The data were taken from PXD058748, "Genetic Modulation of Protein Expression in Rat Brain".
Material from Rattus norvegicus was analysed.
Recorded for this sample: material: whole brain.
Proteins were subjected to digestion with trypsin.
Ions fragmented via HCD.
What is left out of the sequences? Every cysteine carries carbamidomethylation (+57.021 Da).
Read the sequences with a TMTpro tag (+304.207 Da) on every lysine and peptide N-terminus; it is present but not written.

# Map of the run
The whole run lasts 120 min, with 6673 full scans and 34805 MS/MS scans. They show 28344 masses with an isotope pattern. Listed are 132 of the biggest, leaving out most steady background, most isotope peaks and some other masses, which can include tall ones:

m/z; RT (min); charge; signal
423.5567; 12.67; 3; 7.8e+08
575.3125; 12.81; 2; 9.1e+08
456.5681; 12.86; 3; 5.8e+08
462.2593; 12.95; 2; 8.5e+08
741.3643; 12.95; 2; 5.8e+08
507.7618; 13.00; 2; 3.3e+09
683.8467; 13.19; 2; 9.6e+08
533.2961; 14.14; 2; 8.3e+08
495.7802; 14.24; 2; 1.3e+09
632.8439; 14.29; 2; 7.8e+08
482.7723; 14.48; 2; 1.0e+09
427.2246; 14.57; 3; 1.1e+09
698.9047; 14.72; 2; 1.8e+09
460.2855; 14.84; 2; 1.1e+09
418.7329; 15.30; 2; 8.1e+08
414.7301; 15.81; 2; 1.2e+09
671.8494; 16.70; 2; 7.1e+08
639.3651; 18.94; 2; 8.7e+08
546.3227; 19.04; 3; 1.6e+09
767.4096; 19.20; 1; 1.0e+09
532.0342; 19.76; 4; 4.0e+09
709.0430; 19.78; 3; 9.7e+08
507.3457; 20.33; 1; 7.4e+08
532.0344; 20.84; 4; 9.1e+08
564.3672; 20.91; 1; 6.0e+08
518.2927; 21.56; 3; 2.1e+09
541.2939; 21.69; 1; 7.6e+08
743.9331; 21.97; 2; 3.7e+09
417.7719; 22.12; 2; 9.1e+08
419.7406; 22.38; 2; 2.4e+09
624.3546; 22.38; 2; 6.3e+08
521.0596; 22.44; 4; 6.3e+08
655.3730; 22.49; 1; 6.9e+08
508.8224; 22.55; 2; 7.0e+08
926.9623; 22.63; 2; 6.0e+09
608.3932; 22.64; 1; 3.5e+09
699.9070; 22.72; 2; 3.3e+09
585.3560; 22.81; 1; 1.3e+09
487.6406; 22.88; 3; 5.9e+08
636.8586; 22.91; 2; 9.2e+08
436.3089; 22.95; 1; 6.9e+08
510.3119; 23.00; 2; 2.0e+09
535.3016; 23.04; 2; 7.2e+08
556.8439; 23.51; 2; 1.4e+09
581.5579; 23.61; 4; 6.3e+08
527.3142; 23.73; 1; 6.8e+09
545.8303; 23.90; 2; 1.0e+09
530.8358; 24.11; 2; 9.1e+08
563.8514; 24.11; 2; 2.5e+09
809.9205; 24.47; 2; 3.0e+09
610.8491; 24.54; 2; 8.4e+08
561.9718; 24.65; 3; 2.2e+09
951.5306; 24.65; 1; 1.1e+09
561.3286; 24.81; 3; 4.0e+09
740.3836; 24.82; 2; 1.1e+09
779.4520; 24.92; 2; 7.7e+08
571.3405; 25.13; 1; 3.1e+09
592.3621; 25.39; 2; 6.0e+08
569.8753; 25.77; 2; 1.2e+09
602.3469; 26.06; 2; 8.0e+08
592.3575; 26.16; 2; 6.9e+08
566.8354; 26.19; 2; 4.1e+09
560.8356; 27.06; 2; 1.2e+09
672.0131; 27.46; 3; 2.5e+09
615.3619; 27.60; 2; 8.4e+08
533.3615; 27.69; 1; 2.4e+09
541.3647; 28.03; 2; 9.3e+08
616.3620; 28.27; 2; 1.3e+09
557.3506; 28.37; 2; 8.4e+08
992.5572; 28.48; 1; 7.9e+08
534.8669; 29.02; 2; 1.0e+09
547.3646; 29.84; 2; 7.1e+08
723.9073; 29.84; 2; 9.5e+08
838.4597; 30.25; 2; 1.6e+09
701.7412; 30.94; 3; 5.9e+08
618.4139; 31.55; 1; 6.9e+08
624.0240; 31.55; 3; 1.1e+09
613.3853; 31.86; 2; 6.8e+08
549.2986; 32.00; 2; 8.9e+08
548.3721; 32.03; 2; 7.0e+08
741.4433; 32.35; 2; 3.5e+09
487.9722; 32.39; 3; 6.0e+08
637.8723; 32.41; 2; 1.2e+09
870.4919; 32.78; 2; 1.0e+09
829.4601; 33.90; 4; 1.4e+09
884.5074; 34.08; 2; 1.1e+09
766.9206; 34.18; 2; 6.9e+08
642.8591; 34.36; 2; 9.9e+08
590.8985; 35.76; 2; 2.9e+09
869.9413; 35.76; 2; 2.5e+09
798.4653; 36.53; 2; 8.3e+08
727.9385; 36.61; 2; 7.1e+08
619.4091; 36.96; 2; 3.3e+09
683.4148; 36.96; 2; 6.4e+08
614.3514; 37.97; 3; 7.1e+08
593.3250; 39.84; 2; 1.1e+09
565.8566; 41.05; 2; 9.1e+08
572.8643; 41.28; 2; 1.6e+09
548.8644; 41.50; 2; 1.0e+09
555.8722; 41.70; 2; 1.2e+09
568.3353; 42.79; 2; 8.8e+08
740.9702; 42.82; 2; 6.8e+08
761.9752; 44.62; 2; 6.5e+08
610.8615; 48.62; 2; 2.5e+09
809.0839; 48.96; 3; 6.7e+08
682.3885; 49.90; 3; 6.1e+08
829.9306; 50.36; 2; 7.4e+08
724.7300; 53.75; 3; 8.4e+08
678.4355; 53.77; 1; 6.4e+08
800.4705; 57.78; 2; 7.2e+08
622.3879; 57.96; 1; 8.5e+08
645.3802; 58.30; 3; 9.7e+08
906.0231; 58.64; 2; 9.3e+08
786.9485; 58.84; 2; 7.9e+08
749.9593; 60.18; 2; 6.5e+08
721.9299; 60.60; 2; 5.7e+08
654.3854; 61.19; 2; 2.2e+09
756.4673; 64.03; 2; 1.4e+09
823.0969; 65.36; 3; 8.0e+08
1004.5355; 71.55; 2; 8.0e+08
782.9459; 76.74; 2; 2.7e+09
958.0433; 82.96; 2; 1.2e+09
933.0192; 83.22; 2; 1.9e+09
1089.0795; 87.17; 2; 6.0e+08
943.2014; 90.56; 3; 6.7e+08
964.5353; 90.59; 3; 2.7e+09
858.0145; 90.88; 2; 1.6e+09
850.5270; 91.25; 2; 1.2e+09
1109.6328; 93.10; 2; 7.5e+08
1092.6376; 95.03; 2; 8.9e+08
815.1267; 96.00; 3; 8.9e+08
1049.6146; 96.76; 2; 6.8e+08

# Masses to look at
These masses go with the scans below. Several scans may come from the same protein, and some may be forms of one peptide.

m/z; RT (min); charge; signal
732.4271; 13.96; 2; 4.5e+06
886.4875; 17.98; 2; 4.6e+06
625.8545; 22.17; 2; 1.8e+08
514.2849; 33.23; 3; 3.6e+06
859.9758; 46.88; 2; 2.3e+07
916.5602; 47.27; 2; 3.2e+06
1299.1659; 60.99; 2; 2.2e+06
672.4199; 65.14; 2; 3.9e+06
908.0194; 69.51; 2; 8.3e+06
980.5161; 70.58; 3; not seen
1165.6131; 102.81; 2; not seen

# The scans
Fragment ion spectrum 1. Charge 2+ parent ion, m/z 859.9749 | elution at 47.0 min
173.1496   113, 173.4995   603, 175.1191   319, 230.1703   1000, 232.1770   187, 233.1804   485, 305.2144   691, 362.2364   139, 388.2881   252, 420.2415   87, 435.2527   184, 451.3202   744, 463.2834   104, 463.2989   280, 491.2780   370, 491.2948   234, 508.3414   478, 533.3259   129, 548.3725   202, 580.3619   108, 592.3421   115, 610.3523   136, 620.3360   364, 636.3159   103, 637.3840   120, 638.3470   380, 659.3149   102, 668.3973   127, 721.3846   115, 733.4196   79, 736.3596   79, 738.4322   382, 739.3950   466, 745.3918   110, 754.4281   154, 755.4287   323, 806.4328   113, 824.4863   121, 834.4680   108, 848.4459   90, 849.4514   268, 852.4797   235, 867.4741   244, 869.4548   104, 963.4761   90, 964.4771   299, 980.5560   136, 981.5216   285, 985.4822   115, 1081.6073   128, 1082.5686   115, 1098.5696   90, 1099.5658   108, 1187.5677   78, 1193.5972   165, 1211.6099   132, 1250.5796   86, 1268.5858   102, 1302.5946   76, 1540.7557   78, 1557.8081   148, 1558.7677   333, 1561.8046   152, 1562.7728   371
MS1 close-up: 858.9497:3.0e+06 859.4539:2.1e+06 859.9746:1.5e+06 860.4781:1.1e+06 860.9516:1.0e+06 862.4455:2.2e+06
Peptide: GEFTIETEGK (99%)
Annotated peaks:
451.3202: y1
508.3414: y2
637.3840: y3
738.4322: y4
867.4741: y5
980.5560: y6
1081.6073: y7
362.2364: b1
491.2780: b2
638.3470: b3
739.3950: b4
852.4797: b5
981.5216: b6
1082.5686: b7
1211.6099: b8
620.3360: b3-H2O
721.3846: b4-H2O
834.4680: b5-H2O
1193.5972: b8-H2O
463.2834: a2
610.3523: a3
824.4863: a5
305.2144: intact tag

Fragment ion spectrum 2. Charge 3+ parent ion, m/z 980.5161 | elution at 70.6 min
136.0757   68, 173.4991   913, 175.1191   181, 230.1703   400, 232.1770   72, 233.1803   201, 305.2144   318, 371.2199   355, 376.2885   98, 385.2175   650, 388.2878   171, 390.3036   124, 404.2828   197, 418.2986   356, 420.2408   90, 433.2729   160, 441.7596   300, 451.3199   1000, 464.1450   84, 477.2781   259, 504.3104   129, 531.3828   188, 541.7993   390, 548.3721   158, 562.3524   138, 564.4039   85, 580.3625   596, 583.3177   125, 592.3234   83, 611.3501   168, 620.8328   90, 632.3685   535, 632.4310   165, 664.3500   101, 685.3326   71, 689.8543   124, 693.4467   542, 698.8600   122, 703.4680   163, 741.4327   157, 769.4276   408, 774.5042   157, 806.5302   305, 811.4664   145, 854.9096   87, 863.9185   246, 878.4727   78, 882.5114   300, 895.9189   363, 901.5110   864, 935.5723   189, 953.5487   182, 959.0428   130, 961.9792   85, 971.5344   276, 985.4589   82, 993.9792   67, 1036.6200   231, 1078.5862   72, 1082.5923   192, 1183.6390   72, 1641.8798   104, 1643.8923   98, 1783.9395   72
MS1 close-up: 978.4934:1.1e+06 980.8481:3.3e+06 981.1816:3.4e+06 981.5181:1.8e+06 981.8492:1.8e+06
Peptide: QAQHLAETGSSM(ox)NDLTELLEK (99%)
Annotated peaks:
451.3199: y1
580.3625: y2
693.4467: y3
806.5302: y4
935.5723: y5
1036.6200: y6
433.2729: b1
504.3104: b2
632.3685: b3
769.4276: b4
385.2175: b4^2+
882.5114: b5
441.7596: b5^2+
953.5487: b6
477.2781: b6^2+
1082.5923: b7
541.7993: b7^2+
1183.6390: b8
592.3234: b8^2+
620.8328: b9^2+
664.3500: b10^2+
895.9189: b14^2+
562.3524: y2-H2O
583.3177: b8-H2O^2+
698.8600: b11-H2O^2+
741.4327: a4
464.1450: internal SM(ox)ND
305.2144: intact tag

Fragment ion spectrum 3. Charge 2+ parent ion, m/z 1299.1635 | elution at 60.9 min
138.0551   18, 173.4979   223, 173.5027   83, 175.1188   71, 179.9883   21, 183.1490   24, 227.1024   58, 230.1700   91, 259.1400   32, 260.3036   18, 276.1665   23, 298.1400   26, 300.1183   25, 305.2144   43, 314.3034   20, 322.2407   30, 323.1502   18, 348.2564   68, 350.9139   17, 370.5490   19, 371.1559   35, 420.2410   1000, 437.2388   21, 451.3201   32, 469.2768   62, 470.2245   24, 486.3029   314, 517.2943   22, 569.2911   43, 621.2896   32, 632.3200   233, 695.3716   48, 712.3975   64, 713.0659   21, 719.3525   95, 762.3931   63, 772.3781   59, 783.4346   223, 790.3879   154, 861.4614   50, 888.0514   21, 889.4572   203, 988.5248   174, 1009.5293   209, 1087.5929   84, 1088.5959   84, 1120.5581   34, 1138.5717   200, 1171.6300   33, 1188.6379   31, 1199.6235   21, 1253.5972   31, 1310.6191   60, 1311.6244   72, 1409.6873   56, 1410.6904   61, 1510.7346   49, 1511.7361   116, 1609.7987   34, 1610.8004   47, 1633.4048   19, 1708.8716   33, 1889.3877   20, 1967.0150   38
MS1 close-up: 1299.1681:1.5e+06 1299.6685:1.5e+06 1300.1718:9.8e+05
Peptide: DPDSAVVVTVGDEPEAPEPITR (99%)
Annotated peaks:
175.1188: y1
276.1665: y2
486.3029: y4
712.3975: y6
783.4346: y7
1009.5293: y9
1138.5717: y10
1253.5972: y11
1310.6191: y12
1409.6873: y13
1510.7346: y14
1609.7987: y15
1708.8716: y16
420.2410: b1
517.2943: b2
632.3200: b3
719.3525: b4
790.3879: b5
889.4572: b6
988.5248: b7
1087.5929: b8
1188.6379: b9
259.1400: y2-NH3
469.2768: y4-NH3
695.3716: y6-NH3
1120.5581: y10-H2O
772.3781: b5-H2O
762.3931: a5
861.4614: a6
227.1024: internal EP
298.1400: internal PEA
300.1183: internal PDS
371.1559: internal PDSA
437.2388: internal PEPI
470.2245: internal PDSAV
569.2911: internal PDSAVV
621.2896: internal PEAPEP
305.2144: intact tag
1088.5959: b8 iso1
1311.6244: y12 iso1
1410.6904: y13 iso1
1610.8004: y15 iso1

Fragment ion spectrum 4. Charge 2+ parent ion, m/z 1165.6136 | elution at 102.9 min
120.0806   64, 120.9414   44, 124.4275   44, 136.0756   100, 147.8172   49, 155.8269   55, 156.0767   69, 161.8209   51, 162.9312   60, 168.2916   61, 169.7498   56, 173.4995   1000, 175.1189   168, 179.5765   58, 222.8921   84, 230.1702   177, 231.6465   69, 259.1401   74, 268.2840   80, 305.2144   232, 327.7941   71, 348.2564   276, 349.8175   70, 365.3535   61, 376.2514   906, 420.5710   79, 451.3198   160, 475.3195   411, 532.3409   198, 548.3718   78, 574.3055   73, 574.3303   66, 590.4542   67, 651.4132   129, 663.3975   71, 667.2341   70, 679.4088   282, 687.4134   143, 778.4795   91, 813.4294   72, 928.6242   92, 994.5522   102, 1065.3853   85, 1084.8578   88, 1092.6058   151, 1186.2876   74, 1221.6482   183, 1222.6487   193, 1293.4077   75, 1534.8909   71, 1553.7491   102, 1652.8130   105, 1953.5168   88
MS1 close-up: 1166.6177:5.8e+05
Peptide: AVGFVSEDEYLEIQGITR (99%)
Annotated peaks:
175.1189: y1
574.3303: y5
687.4134: y6
1092.6058: y9
1221.6482: y10
376.2514: b1
475.3195: b2
532.3409: b3
679.4088: b4
778.4795: b5
994.5522: b7
259.1401: y2-NH3
348.2564: a1
651.4132: a4
120.0806: F immonium
136.0756: Y immonium
305.2144: intact tag
1222.6487: y10 iso1

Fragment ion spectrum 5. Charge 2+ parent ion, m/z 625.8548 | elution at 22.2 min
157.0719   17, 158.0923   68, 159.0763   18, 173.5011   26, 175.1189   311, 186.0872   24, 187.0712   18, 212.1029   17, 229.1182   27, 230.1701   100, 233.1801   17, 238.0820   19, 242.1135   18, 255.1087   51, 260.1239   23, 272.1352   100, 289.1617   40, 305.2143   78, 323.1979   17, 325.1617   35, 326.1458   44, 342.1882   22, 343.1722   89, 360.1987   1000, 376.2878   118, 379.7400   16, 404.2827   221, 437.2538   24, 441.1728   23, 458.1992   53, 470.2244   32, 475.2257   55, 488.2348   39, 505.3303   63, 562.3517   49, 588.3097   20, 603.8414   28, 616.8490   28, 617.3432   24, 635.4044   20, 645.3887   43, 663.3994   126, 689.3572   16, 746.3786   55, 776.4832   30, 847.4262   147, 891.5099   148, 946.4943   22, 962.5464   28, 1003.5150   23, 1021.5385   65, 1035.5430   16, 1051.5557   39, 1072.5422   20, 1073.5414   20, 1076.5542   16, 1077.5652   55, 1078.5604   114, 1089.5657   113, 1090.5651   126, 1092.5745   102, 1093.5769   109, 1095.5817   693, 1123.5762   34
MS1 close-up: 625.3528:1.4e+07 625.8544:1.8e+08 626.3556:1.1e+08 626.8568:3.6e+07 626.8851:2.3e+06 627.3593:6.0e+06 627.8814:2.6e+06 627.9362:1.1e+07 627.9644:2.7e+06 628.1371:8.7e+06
Peptide: VTGTLDANR (99%)
Annotated peaks:
175.1189: y1
289.1617: y2
360.1987: y3
475.2257: y4
588.3097: y5
689.3572: y6
746.3786: y7
847.4262: y8
404.2827: b1
505.3303: b2
562.3517: b3
663.3994: b4
776.4832: b5
891.5099: b6
962.5464: b7
158.0923: y1-NH3
272.1352: y2-NH3
342.1882: y3-H2O
343.1722: y3-NH3
458.1992: y4-NH3
645.3887: b4-H2O
376.2878: a1
635.4044: a4
616.8490: precursor-H2O^2+
617.3432: precursor-NH3^2+
159.0763: internal TG
186.0872: internal AN
187.0712: internal DA
229.1182: internal LD
242.1135: internal TGT-H2O
260.1239: internal TGT
305.2143: intact tag

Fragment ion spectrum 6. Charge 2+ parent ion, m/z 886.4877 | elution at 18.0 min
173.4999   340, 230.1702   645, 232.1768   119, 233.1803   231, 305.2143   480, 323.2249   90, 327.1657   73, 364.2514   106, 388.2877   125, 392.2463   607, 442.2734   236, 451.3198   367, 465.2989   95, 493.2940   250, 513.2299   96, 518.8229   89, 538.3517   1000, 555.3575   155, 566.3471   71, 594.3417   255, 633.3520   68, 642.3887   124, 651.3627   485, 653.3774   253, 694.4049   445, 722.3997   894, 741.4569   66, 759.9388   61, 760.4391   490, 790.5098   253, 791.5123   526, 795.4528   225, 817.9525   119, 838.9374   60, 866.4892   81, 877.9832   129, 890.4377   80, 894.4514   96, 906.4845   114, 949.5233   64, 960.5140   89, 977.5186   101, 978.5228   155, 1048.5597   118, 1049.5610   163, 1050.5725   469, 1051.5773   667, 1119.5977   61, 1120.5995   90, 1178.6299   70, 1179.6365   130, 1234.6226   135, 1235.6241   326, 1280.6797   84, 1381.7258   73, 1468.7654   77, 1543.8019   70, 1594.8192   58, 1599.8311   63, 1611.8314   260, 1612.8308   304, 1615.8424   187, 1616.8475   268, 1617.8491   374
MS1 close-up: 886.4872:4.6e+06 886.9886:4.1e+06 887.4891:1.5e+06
Peptide: STTGAPSAAADSK (99%)
Annotated peaks:
451.3198: y1
538.3517: y2
653.3774: y3
795.4528: y5
866.4892: y6
1050.5725: y8
1178.6299: y10
392.2463: b1
493.2940: b2
594.3417: b3
651.3627: b4
722.3997: b5
906.4845: b7
977.5186: b8
1048.5597: b9
1119.5977: b10
1234.6226: b11
633.3520: b4-H2O
364.2514: a1
465.2989: a2
566.3471: a3
694.4049: a5
949.5233: a8
327.1657: internal TGAP
513.2299: internal PSAAAD
305.2143: intact tag

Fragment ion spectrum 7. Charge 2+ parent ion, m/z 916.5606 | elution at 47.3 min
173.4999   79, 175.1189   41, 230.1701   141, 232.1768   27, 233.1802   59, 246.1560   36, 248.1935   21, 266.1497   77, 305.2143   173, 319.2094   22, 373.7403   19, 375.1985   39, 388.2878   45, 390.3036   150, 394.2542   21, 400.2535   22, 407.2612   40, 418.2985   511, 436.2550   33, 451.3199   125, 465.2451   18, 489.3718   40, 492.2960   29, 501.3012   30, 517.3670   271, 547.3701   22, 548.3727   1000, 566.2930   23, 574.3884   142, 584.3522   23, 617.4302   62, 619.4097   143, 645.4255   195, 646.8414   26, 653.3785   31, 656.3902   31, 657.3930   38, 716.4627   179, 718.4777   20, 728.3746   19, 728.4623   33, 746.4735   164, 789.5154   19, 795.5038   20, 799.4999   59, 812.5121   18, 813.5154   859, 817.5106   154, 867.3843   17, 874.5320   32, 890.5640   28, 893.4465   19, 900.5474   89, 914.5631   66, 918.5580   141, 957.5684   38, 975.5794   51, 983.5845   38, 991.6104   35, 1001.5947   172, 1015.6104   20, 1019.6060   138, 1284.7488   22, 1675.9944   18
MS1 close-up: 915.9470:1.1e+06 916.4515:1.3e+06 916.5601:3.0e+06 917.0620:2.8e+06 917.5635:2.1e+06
Peptide: LVGATATTPPAPK (99%)
Annotated peaks:
451.3199: y1
548.3727: y2
619.4097: y3
716.4627: y4
813.5154: y5
914.5631: y6
1015.6104: y7
418.2985: b1
517.3670: b2
574.3884: b3
645.4255: b4
746.4735: b5
817.5106: b6
918.5580: b7
1019.6060: b8
1284.7488: b11
728.4623: b5-H2O
799.4999: b6-H2O
900.5474: b7-H2O
1001.5947: b8-H2O
390.3036: a1
489.3718: a2
617.4302: a4
718.4777: a5
789.5154: a6
890.5640: a7
991.6104: a8
266.1497: internal PPA
305.2143: intact tag

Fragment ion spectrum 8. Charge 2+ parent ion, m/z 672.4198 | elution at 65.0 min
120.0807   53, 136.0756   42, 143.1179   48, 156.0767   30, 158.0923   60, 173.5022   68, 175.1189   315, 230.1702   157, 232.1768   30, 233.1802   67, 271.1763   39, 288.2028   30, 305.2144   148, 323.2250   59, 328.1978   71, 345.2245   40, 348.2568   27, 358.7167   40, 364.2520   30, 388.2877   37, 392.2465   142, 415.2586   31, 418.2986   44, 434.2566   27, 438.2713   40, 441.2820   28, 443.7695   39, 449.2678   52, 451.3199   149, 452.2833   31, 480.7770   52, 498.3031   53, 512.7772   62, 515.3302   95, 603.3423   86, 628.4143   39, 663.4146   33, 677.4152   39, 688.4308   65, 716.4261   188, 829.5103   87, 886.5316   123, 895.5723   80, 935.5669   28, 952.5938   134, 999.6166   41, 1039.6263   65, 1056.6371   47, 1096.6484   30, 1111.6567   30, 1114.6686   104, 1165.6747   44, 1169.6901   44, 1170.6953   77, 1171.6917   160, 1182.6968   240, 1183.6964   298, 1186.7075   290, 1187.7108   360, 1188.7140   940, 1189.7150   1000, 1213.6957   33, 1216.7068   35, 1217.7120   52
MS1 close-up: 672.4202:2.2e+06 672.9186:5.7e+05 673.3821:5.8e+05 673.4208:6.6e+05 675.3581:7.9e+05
Peptide: SGPGLIGLGIR (99%)
Annotated peaks:
175.1189: y1
288.2028: y2
345.2245: y3
515.3302: y5
628.4143: y6
895.5723: y9
952.5938: y10
392.2465: b1
449.2678: b2
603.3423: b4
716.4261: b5
829.5103: b6
886.5316: b7
999.6166: b8
1056.6371: b9
158.0923: y1-NH3
271.1763: y2-NH3
328.1978: y3-NH3
441.2820: y4-NH3
498.3031: y5-NH3
935.5669: y10-NH3
364.2520: a1
688.4308: a5
663.4146: precursor-H2O^2+
438.2713: internal PGLIG
305.2144: intact tag

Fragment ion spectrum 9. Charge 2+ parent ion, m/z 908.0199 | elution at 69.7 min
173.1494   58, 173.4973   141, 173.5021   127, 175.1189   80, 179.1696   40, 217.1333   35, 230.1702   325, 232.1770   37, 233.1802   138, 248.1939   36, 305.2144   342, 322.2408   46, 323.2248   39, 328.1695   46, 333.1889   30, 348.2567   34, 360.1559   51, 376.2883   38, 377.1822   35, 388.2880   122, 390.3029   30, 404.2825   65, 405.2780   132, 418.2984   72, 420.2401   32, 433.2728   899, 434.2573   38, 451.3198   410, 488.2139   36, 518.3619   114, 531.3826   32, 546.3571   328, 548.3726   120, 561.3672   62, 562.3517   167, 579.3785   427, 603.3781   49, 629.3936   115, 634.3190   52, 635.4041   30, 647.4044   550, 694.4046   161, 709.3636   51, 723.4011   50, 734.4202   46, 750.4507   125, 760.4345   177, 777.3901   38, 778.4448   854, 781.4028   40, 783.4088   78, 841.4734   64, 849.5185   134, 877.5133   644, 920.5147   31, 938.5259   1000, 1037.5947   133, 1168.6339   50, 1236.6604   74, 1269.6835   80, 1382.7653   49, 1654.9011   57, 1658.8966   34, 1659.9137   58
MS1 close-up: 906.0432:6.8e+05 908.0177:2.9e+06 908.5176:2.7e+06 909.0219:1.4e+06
Peptide: QITMVPFDQK (99%)
Annotated peaks:
451.3198: y1
579.3785: y2
694.4046: y3
841.4734: y4
938.5259: y5
1037.5947: y6
1168.6339: y7
1269.6835: y8
1382.7653: y9
433.2728: b1
546.3571: b2
647.4044: b3
778.4448: b4
877.5133: b5
1236.6604: b8
561.3672: y2-H2O
562.3517: y2-NH3
920.5147: y5-H2O
629.3936: b3-H2O
760.4345: b4-H2O
405.2780: a1
518.3619: a2
750.4507: a4
849.5185: a5
328.1695: internal MVP
360.1559: internal PFD
488.2139: internal PFDQ
305.2144: intact tag

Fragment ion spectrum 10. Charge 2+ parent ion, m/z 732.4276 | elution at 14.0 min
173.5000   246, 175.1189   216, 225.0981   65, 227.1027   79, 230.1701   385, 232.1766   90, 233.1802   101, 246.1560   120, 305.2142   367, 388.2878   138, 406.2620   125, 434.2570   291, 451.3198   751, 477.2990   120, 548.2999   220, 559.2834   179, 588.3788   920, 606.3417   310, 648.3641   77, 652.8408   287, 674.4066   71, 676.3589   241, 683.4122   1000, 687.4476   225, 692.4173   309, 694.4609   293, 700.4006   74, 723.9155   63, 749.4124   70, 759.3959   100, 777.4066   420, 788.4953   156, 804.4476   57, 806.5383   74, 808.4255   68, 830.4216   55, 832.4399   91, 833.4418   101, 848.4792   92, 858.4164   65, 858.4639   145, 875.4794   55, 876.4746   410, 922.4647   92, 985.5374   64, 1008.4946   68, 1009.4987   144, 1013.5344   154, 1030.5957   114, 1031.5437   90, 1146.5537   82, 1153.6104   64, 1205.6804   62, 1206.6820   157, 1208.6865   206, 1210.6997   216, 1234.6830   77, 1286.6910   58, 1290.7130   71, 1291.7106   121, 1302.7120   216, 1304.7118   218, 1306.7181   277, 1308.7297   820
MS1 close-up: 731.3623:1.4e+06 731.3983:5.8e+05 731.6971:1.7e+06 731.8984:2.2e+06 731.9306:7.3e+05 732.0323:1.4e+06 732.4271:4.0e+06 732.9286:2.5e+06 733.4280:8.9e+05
Peptide: ENQTVHK (99%)
Annotated peaks:
451.3198: y1
588.3788: y2
687.4476: y3
788.4953: y4
1030.5957: y6
434.2570: b1
548.2999: b2
676.3589: b3
777.4066: b4
876.4746: b5
1013.5344: b6
759.3959: b4-H2O
858.4639: b5-H2O
406.2620: a1
648.3641: a3
749.4124: a4
848.4792: a5
985.5374: a6
723.9155: precursor-NH3^2+
305.2142: intact tag

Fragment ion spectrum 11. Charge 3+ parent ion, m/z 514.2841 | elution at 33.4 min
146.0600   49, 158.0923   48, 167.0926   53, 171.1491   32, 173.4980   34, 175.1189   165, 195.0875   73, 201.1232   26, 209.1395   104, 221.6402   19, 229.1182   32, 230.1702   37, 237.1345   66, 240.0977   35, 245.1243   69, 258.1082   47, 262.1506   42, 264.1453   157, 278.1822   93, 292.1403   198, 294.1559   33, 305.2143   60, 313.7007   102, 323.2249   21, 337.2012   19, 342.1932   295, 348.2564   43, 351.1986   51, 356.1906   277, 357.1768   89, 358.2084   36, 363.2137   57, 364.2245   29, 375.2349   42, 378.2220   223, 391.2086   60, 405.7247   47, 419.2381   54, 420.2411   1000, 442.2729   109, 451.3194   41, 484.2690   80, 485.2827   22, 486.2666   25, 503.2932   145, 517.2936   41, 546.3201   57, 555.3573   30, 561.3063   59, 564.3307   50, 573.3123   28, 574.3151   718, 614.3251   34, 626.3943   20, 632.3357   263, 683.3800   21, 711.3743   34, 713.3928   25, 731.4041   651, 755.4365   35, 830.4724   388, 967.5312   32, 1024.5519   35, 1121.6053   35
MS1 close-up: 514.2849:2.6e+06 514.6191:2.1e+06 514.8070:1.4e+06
Peptide: DPGHVVEQLSR (99%)
Annotated peaks:
175.1189: y1
262.1506: y2
375.2349: y3
503.2932: y4
632.3357: y5
731.4041: y6
830.4724: y7
967.5312: y8
484.2690: y8^2+
1024.5519: y9
1121.6053: y10
561.3063: y10^2+
420.2411: b1
517.2936: b2
574.3151: b3
711.3743: b4
356.1906: b4^2+
405.7247: b5^2+
158.0923: y1-NH3
245.1243: y2-NH3
358.2084: y3-NH3
485.2827: y4-H2O
486.2666: y4-NH3
614.3251: y5-H2O
713.3928: y6-H2O
546.3201: a3
683.3800: a4
167.0926: internal GH-CO
195.0875: internal GH
201.1232: internal LS
209.1395: internal HV-CO
229.1182: internal VE
237.1345: internal HV
240.0977: internal EQ-H2O
258.1082: internal EQ
292.1403: internal PGH
294.1559: internal GHV
357.1768: internal VEQ
391.2086: internal PGHV
305.2143: intact tag

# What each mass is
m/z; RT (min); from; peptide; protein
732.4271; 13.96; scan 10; ENQTVHK; Gls
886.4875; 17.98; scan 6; STTGAPSAAADSK; Hectd1
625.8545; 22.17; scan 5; VTGTLDANR; Fscn1
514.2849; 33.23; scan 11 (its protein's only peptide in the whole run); DPGHVVEQLSR; Nptx2 (rests on one peptide)
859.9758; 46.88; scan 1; GEFTIETEGK; Gars1
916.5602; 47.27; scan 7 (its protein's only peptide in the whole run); LVGATATTPPAPK; Fyttd1 (rests on one peptide)
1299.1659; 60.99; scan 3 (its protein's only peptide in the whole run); DPDSAVVVTVGDEPEAPEPITR; Snph (rests on one peptide)
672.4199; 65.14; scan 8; SGPGLIGLGIR; Skic3
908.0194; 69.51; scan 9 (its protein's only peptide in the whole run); QITMVPFDQK; Arhgap26 (rests on one peptide)
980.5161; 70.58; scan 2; QAQHLAETGSSM(ox)NDLTELLEK; Skic3
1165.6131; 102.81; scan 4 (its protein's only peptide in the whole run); AVGFVSEDEYLEIQGITR; Ntm (rests on one peptide)

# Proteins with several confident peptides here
- Scans 2 and 8: 2 peptides of SKI3 subunit of superkiller complex (Skic3, D3ZL50). These scans cover residues 271-281 and 789-809 of its 1563 residues.